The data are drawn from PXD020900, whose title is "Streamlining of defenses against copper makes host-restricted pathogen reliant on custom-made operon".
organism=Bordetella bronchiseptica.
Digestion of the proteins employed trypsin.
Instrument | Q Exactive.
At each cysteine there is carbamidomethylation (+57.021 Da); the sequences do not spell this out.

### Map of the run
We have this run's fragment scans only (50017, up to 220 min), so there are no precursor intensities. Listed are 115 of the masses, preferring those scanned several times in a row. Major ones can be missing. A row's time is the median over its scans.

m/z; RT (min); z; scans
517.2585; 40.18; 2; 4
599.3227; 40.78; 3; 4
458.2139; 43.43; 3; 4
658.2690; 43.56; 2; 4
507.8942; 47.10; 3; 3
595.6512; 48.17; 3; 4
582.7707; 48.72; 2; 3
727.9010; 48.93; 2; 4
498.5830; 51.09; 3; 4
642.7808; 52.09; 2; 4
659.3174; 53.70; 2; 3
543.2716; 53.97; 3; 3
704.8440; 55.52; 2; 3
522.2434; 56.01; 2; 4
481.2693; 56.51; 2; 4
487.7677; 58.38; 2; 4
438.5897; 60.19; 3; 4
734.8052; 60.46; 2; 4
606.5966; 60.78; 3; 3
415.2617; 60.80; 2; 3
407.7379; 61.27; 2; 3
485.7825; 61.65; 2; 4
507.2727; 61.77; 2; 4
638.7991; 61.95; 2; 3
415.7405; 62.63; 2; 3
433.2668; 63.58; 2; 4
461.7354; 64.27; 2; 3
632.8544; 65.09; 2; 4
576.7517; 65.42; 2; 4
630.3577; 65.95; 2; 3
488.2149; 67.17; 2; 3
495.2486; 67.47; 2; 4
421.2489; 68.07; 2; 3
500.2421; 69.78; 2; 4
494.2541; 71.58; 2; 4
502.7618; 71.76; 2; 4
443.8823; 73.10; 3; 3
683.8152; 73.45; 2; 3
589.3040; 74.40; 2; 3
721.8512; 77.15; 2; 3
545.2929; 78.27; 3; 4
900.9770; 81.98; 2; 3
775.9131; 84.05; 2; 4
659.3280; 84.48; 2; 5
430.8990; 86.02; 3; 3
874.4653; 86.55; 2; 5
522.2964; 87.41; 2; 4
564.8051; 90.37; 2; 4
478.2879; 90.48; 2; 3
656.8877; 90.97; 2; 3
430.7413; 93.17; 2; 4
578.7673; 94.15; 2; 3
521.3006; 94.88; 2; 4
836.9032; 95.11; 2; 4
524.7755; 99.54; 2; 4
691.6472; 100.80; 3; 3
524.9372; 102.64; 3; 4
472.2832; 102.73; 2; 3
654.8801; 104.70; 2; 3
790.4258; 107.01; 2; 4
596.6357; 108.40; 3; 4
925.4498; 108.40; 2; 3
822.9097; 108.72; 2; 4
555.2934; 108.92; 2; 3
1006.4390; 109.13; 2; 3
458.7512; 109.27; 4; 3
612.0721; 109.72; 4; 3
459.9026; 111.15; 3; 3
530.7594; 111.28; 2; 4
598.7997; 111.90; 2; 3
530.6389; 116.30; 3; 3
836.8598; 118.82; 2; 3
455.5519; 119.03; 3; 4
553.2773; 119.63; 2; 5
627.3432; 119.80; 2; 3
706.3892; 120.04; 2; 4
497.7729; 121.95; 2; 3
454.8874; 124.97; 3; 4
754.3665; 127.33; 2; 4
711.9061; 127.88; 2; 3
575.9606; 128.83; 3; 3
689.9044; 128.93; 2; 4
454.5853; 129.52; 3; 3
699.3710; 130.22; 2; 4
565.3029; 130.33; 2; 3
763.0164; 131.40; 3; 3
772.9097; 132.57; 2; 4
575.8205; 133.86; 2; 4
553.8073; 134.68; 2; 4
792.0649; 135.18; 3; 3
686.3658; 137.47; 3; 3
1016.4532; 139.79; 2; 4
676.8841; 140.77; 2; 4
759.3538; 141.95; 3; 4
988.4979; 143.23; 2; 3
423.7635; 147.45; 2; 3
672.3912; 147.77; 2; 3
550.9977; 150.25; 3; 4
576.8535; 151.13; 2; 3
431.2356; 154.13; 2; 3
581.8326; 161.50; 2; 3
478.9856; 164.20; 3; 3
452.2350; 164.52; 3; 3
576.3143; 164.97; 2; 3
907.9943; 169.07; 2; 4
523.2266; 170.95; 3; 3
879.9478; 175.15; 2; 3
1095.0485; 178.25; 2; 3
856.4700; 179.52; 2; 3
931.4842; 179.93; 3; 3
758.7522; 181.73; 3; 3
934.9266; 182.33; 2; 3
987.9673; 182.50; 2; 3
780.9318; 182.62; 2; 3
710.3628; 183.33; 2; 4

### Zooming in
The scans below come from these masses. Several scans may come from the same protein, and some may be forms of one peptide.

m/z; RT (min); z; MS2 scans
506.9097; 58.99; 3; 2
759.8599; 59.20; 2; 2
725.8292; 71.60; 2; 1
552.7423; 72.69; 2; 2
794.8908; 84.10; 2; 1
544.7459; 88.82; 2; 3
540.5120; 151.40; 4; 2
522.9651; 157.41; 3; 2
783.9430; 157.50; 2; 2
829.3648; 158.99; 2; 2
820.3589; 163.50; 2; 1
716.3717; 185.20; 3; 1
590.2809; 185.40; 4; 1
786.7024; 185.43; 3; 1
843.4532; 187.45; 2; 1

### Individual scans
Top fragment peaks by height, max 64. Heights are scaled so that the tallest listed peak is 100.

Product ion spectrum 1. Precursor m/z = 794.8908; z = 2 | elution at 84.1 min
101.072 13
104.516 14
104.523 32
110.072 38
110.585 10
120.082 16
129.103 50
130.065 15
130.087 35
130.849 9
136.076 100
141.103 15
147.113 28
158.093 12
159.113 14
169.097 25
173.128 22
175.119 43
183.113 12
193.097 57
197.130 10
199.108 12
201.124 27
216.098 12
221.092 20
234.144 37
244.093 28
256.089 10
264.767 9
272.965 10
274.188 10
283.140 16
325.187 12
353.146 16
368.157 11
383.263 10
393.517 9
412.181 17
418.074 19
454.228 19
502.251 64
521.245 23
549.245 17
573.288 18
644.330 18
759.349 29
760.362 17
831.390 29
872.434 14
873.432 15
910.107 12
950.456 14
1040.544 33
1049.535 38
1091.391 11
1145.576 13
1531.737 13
Candidate: PANEHPLNVYGYSK 99%
Peak identities: 110.07 imm. H, 129.10 y1-H2O, 130.09 y1-NH3, 136.08 imm. Y, 141.10 a2, 147.11 y1, 169.10 b2, 234.14 y2, 283.14 b3, 325.19 internal-PLN, 412.18 b4, 454.23 y4, 521.25 a5, 549.25 b5, 873.43 b8, 1040.54 y9

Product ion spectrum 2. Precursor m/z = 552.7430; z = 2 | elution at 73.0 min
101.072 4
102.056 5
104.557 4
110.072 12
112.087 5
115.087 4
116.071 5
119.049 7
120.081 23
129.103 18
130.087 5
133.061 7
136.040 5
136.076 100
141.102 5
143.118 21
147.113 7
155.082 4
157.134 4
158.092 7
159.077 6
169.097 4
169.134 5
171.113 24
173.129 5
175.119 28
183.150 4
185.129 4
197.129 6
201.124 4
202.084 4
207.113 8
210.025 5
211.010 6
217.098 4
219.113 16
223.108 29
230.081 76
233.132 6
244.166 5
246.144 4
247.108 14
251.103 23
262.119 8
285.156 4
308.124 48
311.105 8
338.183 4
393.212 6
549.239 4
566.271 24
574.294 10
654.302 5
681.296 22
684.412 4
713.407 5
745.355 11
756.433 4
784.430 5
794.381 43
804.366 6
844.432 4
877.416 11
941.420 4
Candidate: YM[Oxidation]LDNNYR 99%
Peak identities: 112.09 imm. R-NH3, 136.08 imm. Y, 158.09 y1-NH3, 175.12 y1, 247.11 b2-CH4SO, 311.11 b2, 338.18 y2, 549.24 y4-NH3, 566.27 y4, 681.30 y5, 794.38 y6, 877.42 y7-CH4SO, 941.42 y7

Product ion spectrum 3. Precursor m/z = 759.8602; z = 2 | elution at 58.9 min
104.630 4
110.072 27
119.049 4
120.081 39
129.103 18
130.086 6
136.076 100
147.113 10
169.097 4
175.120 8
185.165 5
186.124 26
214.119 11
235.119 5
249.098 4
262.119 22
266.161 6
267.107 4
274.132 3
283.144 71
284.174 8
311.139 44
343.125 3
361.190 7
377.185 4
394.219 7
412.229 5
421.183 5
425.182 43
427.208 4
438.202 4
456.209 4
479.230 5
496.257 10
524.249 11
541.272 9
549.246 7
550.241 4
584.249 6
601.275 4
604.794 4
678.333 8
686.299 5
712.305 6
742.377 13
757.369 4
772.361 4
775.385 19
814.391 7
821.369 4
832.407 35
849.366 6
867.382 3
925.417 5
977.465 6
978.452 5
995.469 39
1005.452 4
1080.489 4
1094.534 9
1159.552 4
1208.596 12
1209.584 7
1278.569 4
Candidate: YFNVYGPHEQHK 99%
Peak identities: 110.07 imm. H, 120.08 imm. F, 129.10 y1-H2O, 130.09 y1-NH3, 136.08 imm. Y, 147.11 y1, 186.12 internal-NV-CO, 214.12 internal-NV, 235.12 internal-PH, 249.10 internal-HE-H2O, 262.12 internal-FN, 266.16 y2-H2O, 267.11 internal-HE, 283.14 a2, 284.17 y2, 311.14 b2, 361.19 internal-FNV, 377.19 internal-NVY, 394.22 y3-H2O, 412.23 y3, 421.18 internal-GPHE, 425.18 b3, 496.26 a4, 524.25 b4, 541.27 y4, 604.79 y10^2, 678.33 y5, 757.37 y6-H2O, 775.39 y6, 814.39 y7-H2O, 832.41 y7, 977.47 y8-H2O, 978.45 b8, 995.47 y8, 1094.53 y9

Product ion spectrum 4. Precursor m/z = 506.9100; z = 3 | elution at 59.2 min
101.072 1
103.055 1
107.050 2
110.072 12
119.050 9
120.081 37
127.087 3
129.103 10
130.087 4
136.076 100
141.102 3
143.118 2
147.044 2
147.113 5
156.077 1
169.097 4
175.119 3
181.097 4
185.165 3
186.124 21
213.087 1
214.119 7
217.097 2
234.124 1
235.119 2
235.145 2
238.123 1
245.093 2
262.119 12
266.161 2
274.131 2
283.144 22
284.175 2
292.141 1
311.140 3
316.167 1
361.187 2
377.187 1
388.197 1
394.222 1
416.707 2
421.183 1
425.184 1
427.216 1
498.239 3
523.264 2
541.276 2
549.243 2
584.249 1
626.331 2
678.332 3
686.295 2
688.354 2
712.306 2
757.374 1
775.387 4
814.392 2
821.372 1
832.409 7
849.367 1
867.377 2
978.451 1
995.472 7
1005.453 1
The same neutral mass as scan 3, in a different charge state and at about the same time. Recurring here: that scan's b8, y1, y2, y4, y5, y6, y7 and y8.
Candidate: YFNVYGPHEQHK 99%
Peak identities: 101.07 imm. Q, 110.07 imm. H, 120.08 imm. F, 129.10 y1-H2O, 130.09 y1-NH3, 136.08 imm. Y, 147.11 y1, 186.12 internal-NV-CO, 214.12 internal-NV, 234.12 internal-FN-CO, 235.12 internal-PH, 262.12 internal-FN, 266.16 y2-H2O, 283.14 a2, 284.18 y2, 292.14 internal-GPH, 311.14 b2, 361.19 internal-FNV, 388.20 y6^2, 394.22 y3-H2O, 416.71 y7^2, 421.18 internal-GPHE, 425.18 b3, 498.24 y8^2, 523.26 y4-H2O, 541.28 y4, 678.33 y5, 757.37 y6-H2O, 775.39 y6, 814.39 y7-H2O, 832.41 y7, 978.45 b8, 995.47 y8

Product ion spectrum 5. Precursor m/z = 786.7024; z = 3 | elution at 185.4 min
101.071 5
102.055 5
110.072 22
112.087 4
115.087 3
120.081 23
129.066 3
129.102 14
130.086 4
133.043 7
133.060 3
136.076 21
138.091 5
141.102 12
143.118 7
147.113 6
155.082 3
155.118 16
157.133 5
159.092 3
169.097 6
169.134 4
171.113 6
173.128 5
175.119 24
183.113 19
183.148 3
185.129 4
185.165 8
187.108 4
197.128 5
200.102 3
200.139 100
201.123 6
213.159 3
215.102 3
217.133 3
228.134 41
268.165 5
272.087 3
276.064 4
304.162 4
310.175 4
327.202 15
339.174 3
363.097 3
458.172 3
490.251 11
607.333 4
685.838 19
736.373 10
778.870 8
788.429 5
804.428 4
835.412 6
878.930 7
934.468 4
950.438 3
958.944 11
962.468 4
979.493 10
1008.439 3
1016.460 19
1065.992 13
Candidate: NLVDCSIADYLDKDEFRER 99%
Peak identities: 102.06 imm. E, 112.09 imm. R-NH3, 120.08 imm. F, 133.04 imm. C(cam), 136.08 imm. Y, 157.13 internal-IA-CO, 173.13 internal-SI-CO, 175.12 y1, 183.11 internal-SI-H2O, 185.13 internal-IA, 185.17 internal-LV-CO, 187.11 internal-VD-CO, 200.14 a2, 201.12 internal-SI, 213.16 internal-LV, 215.10 internal-VD, 228.13 b2, 276.06 internal-DC, 304.16 y2, 310.18 b3-NH3, 327.20 b3, 363.10 internal-DCS, 490.25 y7^2, 607.33 y4, 685.84 y10^2, 736.37 y5, 778.87 y12^2, 835.41 y13^2, 878.93 y14^2, 950.44 y15-NH3^2, 958.94 y15^2, 962.47 y7-NH3, 979.49 y7, 1016.46 y16^2, 1065.99 y17^2

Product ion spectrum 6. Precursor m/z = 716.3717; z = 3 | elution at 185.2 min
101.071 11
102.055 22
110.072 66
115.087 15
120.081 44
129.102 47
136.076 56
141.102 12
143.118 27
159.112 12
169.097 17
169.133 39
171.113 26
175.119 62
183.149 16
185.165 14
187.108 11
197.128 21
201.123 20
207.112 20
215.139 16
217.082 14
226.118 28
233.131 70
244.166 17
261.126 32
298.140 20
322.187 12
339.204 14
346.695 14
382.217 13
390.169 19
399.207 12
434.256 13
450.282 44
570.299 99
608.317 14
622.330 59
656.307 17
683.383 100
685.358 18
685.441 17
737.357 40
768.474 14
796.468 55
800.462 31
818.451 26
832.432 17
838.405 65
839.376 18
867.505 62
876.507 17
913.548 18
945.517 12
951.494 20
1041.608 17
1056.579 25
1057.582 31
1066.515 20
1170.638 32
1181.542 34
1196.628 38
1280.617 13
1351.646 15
Candidate: RGIQDIIAVDDLTDGDKFR 99%
Peak identities: 101.07 imm. Q, 120.08 imm. F, 143.12 internal-GI-CO, 171.11 internal-GI, 175.12 y1, 197.13 internal-LT-H2O, 215.14 internal-LT, 217.08 internal-TD, 322.19 y2, 434.26 b8^2, 450.28 y3, 570.30 b5, 622.33 y5, 683.38 b6, 737.36 y6, 768.47 a7, 796.47 b7, 838.41 y7, 867.51 b8, 951.49 y8, 1066.52 y9, 1181.54 y10, 1196.63 b11, 1280.62 y11, 1351.65 y12

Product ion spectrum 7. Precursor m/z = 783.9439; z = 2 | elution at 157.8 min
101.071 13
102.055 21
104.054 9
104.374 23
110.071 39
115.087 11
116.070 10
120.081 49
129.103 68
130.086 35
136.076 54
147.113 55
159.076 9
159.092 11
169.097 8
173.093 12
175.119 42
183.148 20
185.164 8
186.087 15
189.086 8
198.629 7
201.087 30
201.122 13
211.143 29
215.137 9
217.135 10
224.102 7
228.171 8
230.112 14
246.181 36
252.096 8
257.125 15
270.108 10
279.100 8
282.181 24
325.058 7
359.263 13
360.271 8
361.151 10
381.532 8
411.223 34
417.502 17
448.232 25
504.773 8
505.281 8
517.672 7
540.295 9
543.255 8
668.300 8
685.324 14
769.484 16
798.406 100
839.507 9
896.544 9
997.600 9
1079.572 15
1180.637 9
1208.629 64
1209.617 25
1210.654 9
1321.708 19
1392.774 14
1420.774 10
Candidate: AERGEAALPLAELVK 99%
Peak identities: 102.06 imm. E, 129.10 y1-H2O, 130.09 y1-NH3, 147.11 y1, 173.09 a2, 201.09 b2, 228.17 y2-H2O, 246.18 y2, 282.18 internal-ALP, 359.26 y3, 411.22 internal-PLAE, 448.23 b9^2, 504.77 b10^2, 540.30 b11^2, 543.26 b5, 668.30 b7-NH3, 685.32 b7, 769.48 y7, 798.41 b8, 1079.57 b11, 1180.64 a12, 1208.63 b12, 1321.71 b13, 1392.77 a14, 1420.77 b14

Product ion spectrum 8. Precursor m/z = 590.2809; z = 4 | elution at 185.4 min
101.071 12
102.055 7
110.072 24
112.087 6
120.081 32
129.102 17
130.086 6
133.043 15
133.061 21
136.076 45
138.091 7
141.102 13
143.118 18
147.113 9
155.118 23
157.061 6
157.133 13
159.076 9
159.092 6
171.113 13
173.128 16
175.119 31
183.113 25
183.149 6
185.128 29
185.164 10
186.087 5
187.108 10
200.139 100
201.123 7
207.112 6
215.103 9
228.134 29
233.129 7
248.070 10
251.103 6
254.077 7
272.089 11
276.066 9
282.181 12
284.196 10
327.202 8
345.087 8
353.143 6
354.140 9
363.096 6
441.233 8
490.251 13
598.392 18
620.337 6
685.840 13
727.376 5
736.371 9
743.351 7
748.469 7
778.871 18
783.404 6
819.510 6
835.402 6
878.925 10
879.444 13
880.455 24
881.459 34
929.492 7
The same neutral mass as scan 5, in a different charge state and at about the same time. The peaks in common include scan 5's b3, y1, y5, y7^2, y10^2, y12^2, y13^2 and y14^2.
Candidate: NLVDCSIADYLDKDEFRER 99%
Peak identities: 102.06 imm. E, 112.09 imm. R-NH3, 120.08 imm. F, 133.04 imm. C(cam), 136.08 imm. Y, 175.12 y1, 200.14 a2, 228.13 b2, 327.20 b3, 345.09 internal-DCS-H2O, 363.10 internal-DCS, 490.25 y7^2, 685.84 y10^2, 736.37 y5, 743.35 y11^2, 778.87 y12^2, 835.40 y13^2, 878.93 y14^2

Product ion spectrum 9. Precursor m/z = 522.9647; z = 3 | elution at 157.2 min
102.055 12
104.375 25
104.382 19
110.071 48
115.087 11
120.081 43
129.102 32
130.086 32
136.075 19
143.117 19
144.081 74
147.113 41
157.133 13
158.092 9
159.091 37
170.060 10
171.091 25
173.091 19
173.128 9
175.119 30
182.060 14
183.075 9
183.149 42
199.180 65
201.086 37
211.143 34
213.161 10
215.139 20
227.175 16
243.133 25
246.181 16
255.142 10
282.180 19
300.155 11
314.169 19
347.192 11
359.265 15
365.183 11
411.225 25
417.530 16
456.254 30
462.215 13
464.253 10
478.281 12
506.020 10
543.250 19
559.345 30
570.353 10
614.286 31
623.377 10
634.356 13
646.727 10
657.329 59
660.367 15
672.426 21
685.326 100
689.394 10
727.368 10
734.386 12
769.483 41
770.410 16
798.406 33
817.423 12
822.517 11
The same neutral mass as scan 7, at another charge. Recurring here: scan 7's b2, b5, b7, b8, y1, y2, y3 and y7.
Candidate: AERGEAALPLAELVK 99%
Peak identities: 102.06 imm. E, 129.10 y1-H2O, 130.09 y1-NH3, 147.11 y1, 173.09 a2, 183.08 b2-H2O, 201.09 b2, 246.18 y2, 282.18 internal-ALP, 314.17 internal-LAE, 359.27 y3, 411.23 internal-PLAE, 543.25 b5, 559.35 y5, 614.29 b6, 623.38 internal-PLAELV, 657.33 a7, 672.43 y6, 685.33 b7, 769.48 y7, 770.41 a8, 798.41 b8

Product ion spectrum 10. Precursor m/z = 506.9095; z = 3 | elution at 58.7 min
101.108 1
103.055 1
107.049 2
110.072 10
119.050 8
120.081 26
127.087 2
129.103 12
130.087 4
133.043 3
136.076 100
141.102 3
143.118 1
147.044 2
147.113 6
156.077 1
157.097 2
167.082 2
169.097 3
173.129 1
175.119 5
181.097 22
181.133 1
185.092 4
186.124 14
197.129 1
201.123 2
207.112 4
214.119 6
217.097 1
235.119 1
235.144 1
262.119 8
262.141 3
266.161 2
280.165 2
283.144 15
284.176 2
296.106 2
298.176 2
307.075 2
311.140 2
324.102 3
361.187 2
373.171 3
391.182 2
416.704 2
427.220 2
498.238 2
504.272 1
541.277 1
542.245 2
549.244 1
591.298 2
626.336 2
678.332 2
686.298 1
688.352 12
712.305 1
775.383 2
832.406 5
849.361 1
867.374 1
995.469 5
Same neutral mass as scan 3, at another charge and at about the same time. The peaks in common include that scan's b2, y1, y2, y4, y5, y6, y7 and y8.
Candidate: YFNVYGPHEQHK 99%
Peak identities: 101.11 imm. K, 110.07 imm. H, 120.08 imm. F, 129.10 y1-H2O, 130.09 y1-NH3, 136.08 imm. Y, 147.11 y1, 186.12 internal-NV-CO, 214.12 internal-NV, 235.12 internal-PH, 262.12 internal-FN, 266.16 y2-H2O, 283.14 a2, 284.18 y2, 311.14 b2, 361.19 internal-FNV, 416.70 y7^2, 498.24 y8^2, 541.28 y4, 678.33 y5, 775.38 y6, 832.41 y7, 995.47 y8

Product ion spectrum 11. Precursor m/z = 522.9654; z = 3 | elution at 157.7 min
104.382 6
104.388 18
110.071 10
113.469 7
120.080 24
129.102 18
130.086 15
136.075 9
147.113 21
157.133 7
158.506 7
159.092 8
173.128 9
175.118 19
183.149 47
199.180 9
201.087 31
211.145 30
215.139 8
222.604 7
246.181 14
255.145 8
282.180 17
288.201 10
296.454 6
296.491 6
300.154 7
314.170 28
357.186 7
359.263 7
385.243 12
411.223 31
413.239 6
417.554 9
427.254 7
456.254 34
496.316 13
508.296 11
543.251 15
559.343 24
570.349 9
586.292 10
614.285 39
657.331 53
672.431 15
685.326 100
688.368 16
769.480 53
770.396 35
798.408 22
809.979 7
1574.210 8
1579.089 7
The same neutral mass as scan 7, in a different charge state and at about the same time. Shared peaks include that scan's b2, b5, b7, b8, y1, y2, y3 and y7.
Candidate: AERGEAALPLAELVK 99%
Peak identities: 129.10 y1-H2O, 130.09 y1-NH3, 147.11 y1, 201.09 b2, 246.18 y2, 282.18 internal-ALP, 314.17 internal-LAE, 357.19 b3, 359.26 y3, 385.24 y7^2, 411.22 internal-PLAE, 413.24 internal-AELV, 427.25 internal-LAEL, 543.25 b5, 559.34 y5, 586.29 a6, 614.29 b6, 657.33 a7, 672.43 y6, 685.33 b7, 769.48 y7, 798.41 b8

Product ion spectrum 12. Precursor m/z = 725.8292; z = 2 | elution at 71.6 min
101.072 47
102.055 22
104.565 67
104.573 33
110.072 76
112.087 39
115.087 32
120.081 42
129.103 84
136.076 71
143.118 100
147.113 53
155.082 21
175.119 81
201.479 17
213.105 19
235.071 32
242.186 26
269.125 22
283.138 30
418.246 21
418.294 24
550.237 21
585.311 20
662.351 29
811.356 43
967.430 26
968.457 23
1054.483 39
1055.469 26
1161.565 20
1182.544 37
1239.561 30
Candidate: NPGQSGVFNCGTGR 99%
Peak identities: 101.07 imm. Q, 112.09 imm. R-NH3, 120.08 imm. F, 175.12 y1, 269.13 b3, 550.24 y5, 811.36 y7, 967.43 y9, 1054.48 y10, 1182.54 y11, 1239.56 y12

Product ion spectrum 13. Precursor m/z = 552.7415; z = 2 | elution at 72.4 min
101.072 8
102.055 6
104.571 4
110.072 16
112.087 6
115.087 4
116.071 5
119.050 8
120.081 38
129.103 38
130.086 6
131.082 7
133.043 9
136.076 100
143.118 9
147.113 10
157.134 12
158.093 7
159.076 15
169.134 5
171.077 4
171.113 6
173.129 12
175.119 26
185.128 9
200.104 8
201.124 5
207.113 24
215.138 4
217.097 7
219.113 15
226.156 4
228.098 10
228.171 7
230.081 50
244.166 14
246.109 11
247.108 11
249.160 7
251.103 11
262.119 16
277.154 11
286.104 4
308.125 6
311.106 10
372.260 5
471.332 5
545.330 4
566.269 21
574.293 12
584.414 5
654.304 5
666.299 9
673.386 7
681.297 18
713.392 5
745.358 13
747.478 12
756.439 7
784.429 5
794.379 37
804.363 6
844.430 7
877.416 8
Same precursor as scan 2. The peaks in common include that scan's b2, y1, y4, y5 and y6.
Candidate: YM[Oxidation]LDNNYR 99%
Peak identities: 112.09 imm. R-NH3, 136.08 imm. Y, 158.09 y1-NH3, 175.12 y1, 247.11 b2-CH4SO, 311.11 b2, 566.27 y4, 681.30 y5, 794.38 y6, 877.42 y7-CH4SO
Probable co-eluting peptide: TGSIYIVKPK (2+), giving 147.11 y1, 159.08 b2, 244.17 y2, 246.11 b3, 372.26 y3, 471.33 y4, 584.41 y5, 747.48 y6

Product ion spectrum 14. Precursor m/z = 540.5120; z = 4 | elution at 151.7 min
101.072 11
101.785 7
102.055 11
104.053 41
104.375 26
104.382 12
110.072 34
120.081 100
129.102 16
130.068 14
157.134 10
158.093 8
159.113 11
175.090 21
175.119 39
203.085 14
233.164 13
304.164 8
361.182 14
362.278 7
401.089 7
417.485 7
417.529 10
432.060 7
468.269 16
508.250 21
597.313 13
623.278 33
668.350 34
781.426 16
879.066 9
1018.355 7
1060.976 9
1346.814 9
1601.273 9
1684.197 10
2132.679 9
Candidate: MASVAFHNMNQFLAEGHVR 90%
Peak identities: 101.07 imm. Q, 102.06 imm. E, 104.05 imm. M, 110.07 imm. H, 120.08 imm. F, 158.09 y1-NH3, 175.09 a2, 175.12 y1, 203.09 b2, 468.27 y4, 597.31 y5, 668.35 y6, 781.43 y7

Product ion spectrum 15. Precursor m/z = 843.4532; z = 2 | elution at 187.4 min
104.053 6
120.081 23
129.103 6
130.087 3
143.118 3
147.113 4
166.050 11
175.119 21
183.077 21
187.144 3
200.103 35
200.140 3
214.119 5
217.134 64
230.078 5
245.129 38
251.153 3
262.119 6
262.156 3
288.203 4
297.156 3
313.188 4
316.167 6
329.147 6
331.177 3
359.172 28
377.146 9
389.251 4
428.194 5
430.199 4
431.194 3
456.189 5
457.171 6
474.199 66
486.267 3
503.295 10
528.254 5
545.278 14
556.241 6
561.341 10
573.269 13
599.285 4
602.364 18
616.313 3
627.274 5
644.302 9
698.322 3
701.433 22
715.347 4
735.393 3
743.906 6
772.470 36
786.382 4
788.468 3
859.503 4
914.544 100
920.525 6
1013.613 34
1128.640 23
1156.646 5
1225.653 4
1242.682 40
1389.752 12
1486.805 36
Candidate: AQPFNDVAAAVVNTLR 99%
Peak identities: 120.08 imm. F, 175.12 y1, 183.08 b2-NH3, 200.10 b2, 214.12 internal-VN, 217.13 internal-PF-CO, 230.08 internal-ND, 245.13 internal-PF, 262.12 internal-FN, 288.20 y2, 297.16 b3, 313.19 internal-VVN, 329.15 internal-NDV, 359.17 internal-PFN, 377.15 internal-FND, 389.25 y3, 474.20 internal-PFND, 486.27 y4-NH3, 503.30 y4, 573.27 internal-PFNDV, 602.36 y5, 644.30 internal-PFNDVA, 701.43 y6, 735.39 y14-NH3^2, 743.91 y14^2, 772.47 y7, 914.54 y9, 1013.61 y10, 1128.64 y11, 1225.65 y12-NH3, 1242.68 y12, 1389.75 y13, 1486.81 y14

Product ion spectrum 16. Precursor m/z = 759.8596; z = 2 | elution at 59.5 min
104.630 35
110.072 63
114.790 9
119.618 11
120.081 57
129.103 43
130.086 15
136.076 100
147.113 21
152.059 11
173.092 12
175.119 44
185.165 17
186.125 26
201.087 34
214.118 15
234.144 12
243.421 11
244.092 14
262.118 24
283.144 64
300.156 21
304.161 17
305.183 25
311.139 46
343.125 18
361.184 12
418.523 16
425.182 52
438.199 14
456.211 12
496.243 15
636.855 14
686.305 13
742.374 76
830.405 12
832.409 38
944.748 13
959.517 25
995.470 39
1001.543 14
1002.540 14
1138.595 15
Same precursor as scan 3. Recurring here: scan 3's b2, b3, y1, y7 and y8.
Candidate: YFNVYGPHEQHK 90%
Peak identities: 110.07 imm. H, 120.08 imm. F, 129.10 y1-H2O, 130.09 y1-NH3, 136.08 imm. Y, 147.11 y1, 186.13 internal-NV-CO, 214.12 internal-NV, 262.12 internal-FN, 283.14 a2, 311.14 b2, 361.18 internal-FNV, 425.18 b3, 832.41 y7, 995.47 y8

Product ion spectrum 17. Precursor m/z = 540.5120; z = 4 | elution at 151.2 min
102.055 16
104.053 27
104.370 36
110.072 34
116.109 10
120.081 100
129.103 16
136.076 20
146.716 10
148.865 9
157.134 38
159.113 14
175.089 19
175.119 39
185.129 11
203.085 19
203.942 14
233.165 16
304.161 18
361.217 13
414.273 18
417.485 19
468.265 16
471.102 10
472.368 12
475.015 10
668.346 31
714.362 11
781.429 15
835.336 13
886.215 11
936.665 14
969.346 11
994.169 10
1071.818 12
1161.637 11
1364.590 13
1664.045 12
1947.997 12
Same precursor as scan 14. The peaks in common include scan 14's b2, y1, y4, y6 and y7.
Candidate: MASVAFHNMNQFLAEGHVR 90%
Peak identities: 102.06 imm. E, 104.05 imm. M, 110.07 imm. H, 120.08 imm. F, 157.13 internal-LA-CO, 175.09 a2, 175.12 y1, 185.13 internal-LA, 203.09 b2, 468.27 y4, 668.35 y6, 781.43 y7

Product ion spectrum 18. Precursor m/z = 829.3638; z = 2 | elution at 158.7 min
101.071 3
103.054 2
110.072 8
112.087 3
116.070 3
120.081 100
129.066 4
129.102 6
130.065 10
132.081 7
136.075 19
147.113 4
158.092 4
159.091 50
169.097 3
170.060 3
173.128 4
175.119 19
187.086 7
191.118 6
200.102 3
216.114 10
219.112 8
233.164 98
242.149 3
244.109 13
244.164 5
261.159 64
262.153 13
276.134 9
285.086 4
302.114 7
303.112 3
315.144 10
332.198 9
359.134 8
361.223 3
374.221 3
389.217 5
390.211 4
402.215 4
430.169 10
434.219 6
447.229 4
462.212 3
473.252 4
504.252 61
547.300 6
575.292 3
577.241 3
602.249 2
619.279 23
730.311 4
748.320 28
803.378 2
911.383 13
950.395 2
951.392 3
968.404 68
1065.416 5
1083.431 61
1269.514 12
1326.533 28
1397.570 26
Candidate: LFAGWDGYEDGGQSR 99%
Peak identities: 101.07 imm. Q, 112.09 imm. R-NH3, 120.08 imm. F, 129.07 internal-AG, 136.08 imm. Y, 158.09 y1-NH3, 159.09 imm. W, 175.12 y1, 191.12 internal-FA-CO, 216.11 internal-GW-CO, 219.11 internal-FA, 233.16 a2, 244.11 internal-GW, 261.16 b2, 262.15 y2, 276.13 internal-FAG, 302.11 internal-WD, 315.14 internal-AGW, 332.20 b3, 359.13 internal-GWD, 361.22 a4, 389.22 b4, 390.21 y3, 430.17 internal-AGWD, 447.23 y4, 462.21 internal-FAGW, 504.25 y5, 547.30 a5, 575.29 b5, 602.25 y6-NH3, 619.28 y6, 730.31 y7-H2O, 748.32 y7, 911.38 y8, 950.40 y9-H2O, 951.39 y9-H2O iso1, 968.40 y9, 1065.42 y10-H2O, 1083.43 y10, 1269.51 y11, 1326.53 y12, 1397.57 y13

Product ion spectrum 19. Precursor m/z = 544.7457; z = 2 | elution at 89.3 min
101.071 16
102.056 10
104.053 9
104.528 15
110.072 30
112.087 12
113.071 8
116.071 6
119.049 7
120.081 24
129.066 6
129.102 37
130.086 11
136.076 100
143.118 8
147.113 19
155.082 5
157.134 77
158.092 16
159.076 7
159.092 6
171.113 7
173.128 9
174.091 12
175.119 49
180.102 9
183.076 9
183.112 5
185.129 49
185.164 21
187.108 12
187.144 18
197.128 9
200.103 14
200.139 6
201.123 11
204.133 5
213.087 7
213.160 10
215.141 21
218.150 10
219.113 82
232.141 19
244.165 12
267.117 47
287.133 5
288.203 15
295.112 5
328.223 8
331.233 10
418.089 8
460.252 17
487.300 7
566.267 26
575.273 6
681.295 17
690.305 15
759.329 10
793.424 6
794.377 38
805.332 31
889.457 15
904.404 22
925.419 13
Compared with scan 13, this peptide measures about 15.99 Da lighter. Shared peaks include that scan's y1, y4, y5 and y6. Moved by the same mass: scan 13's b2 to 295.11.
Candidate: YMLDNNYR 99%
Peak identities: 104.05 imm. M, 112.09 imm. R-NH3, 136.08 imm. Y, 158.09 y1-NH3, 175.12 y1, 267.12 a2, 295.11 b2, 566.27 y4, 681.30 y5, 794.38 y6, 925.42 y7

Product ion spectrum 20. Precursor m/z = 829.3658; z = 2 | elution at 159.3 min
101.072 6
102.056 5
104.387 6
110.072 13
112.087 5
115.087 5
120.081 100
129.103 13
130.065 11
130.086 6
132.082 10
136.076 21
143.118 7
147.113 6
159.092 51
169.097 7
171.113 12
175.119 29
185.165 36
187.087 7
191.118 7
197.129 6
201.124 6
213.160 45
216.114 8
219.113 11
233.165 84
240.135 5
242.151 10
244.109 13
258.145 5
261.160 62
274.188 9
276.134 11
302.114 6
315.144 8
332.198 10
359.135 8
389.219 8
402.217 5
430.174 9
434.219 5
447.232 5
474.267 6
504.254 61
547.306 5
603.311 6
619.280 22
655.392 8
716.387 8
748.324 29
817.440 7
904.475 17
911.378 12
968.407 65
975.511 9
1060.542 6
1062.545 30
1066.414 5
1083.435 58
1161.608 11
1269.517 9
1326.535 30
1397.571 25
The same precursor as scan 18. Recurring here: that scan's y6, y7, y8, y9, y10, y11, y12 and y13.
Candidate: LFAGWDGYEDGGQSR 99%
Peak identities: 101.07 imm. Q, 102.06 imm. E, 112.09 imm. R-NH3, 120.08 imm. F, 136.08 imm. Y, 159.09 imm. W, 175.12 y1, 191.12 internal-FA-CO, 216.11 internal-GW-CO, 219.11 internal-FA, 233.17 a2, 244.11 internal-GW, 261.16 b2, 276.13 internal-FAG, 302.11 internal-WD, 315.14 internal-AGW, 332.20 b3, 359.14 internal-GWD, 389.22 b4, 430.17 internal-AGWD, 447.23 y4, 504.25 y5, 619.28 y6, 748.32 y7, 911.38 y8, 968.41 y9, 1066.41 y10-NH3, 1083.44 y10, 1269.52 y11, 1326.54 y12, 1397.57 y13

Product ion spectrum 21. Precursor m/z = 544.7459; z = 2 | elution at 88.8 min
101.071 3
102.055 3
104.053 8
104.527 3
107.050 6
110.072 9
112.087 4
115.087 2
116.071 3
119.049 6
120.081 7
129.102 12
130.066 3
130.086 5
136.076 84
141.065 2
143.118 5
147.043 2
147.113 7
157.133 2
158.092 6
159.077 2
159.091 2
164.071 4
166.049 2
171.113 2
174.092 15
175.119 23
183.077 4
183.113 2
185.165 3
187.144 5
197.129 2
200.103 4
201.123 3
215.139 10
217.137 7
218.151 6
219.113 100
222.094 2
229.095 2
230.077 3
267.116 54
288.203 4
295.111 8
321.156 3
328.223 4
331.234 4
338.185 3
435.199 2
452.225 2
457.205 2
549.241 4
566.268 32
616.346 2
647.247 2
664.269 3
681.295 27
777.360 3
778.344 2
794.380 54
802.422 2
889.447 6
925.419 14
Same precursor as scan 19. The peaks in common include scan 19's b2, y1, y4, y5, y6 and y7.
Candidate: YMLDNNYR 99%
Peak identities: 104.05 imm. M, 112.09 imm. R-NH3, 136.08 imm. Y, 158.09 y1-NH3, 175.12 y1, 229.10 internal-NN, 230.08 internal-DN, 267.12 a2, 295.11 b2, 321.16 y2-NH3, 338.19 y2, 435.20 y3-NH3, 452.23 y3, 457.21 internal-LDNN, 549.24 y4-NH3, 566.27 y4, 664.27 y5-NH3, 681.30 y5, 777.36 y6-NH3, 794.38 y6, 925.42 y7

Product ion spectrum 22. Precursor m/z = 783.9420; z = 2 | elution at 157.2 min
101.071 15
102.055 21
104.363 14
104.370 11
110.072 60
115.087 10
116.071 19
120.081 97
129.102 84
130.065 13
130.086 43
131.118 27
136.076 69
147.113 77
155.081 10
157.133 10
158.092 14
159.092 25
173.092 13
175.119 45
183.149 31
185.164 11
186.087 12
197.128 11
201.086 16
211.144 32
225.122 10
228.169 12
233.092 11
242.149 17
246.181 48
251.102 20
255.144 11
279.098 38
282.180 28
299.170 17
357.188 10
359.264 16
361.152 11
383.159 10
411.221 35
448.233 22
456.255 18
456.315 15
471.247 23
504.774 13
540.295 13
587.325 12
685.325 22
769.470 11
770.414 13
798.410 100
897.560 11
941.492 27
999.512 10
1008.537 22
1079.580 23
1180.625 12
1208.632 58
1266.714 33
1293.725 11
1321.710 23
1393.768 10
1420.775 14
Same neutral mass as scan 9, in a different charge state and at about the same time. Recurring here: scan 9's b2, b7, b8, y1, y2 and y3.
Candidate: AERGEAALPLAELVK 99%
Peak identities: 102.06 imm. E, 129.10 y1-H2O, 130.09 y1-NH3, 147.11 y1, 173.09 a2, 201.09 b2, 228.17 y2-H2O, 246.18 y2, 282.18 internal-ALP, 357.19 b3, 359.26 y3, 411.22 internal-PLAE, 448.23 b9^2, 504.77 b10^2, 540.30 b11^2, 685.33 b7, 770.41 a8, 798.41 b8, 1008.54 b10, 1079.58 b11, 1180.63 a12, 1208.63 b12, 1321.71 b13, 1420.78 b14

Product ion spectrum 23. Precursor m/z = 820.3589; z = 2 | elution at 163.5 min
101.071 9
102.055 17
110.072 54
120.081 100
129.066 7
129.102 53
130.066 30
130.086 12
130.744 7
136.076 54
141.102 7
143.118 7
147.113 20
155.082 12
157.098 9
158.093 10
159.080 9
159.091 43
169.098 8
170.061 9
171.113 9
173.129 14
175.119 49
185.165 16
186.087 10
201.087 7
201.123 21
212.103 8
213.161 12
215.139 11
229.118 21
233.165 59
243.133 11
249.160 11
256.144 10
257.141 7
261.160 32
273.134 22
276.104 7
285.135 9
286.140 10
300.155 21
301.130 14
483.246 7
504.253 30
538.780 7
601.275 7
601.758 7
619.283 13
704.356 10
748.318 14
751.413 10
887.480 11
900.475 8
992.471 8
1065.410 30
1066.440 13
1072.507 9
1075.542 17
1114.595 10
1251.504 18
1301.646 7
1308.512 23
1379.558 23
Compared with scan 18, the neutral mass is about 18.01 Da lighter. Recurring here: that scan's b2, y1, y5, y6 and y7. Moved by the same mass: scan 18's y10 to 1065.41, y11 to 1251.50, y12 to 1308.51, y13 to 1379.56.
Candidate: LFAGWD[Dehydrated]GYEDGGQSR 85%; alternatively none of these 15%
Peak identities: 101.07 imm. Q, 102.06 imm. E, 120.08 imm. F, 129.07 internal-AG, 136.08 imm. Y, 158.09 y1-NH3, 159.09 imm. W, 175.12 y1, 186.09 internal-GQ, 233.17 a2, 261.16 b2, 504.25 y5, 601.28 y6-H2O, 619.28 y6, 748.32 y7, 1065.41 y10, 1251.50 y11, 1308.51 y12, 1379.56 y13

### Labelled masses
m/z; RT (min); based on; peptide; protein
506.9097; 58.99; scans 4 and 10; YFNVYGPHEQHK; hldD
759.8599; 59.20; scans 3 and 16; YFNVYGPHEQHK; hldD
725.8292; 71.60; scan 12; NPGQSGVFNCGTGR; hldD
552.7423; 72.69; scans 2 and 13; YM[Oxidation]LDNNYR; hldD
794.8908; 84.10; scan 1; PANEHPLNVYGYSK; hldD
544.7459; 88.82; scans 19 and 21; YMLDNNYR; hldD
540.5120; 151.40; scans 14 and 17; MASVAFHNMNQFLAEGHVR; hldD
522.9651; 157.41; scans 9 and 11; AERGEAALPLAELVK; hldD
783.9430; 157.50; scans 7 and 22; AERGEAALPLAELVK; hldD
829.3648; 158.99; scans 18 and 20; LFAGWDGYEDGGQSR; hldD
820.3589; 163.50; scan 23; LFAGWD[Dehydrated]GYEDGGQSR; hldD
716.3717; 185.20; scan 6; RGIQDIIAVDDLTDGDKFR; hldD
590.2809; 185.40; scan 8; NLVDCSIADYLDKDEFRER; hldD
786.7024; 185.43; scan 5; NLVDCSIADYLDKDEFRER; hldD
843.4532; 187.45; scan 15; AQPFNDVAAAVVNTLR; hldD

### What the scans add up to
- Scans 1, 2, 3, 4, 5, 6, 7, 8, 9, 10, 11, 12, 13, 14, 15, 16, 17, 18, 19, 20, 21, 22 and 23: 10 peptides of ADP-L-glycero-D-manno-heptose-6-epimerase (hldD, Q7WGU9). These scans cover residues 22-59, 87-94, 129-142, 165-176, 179-212 and 230-274 of its 329 residues.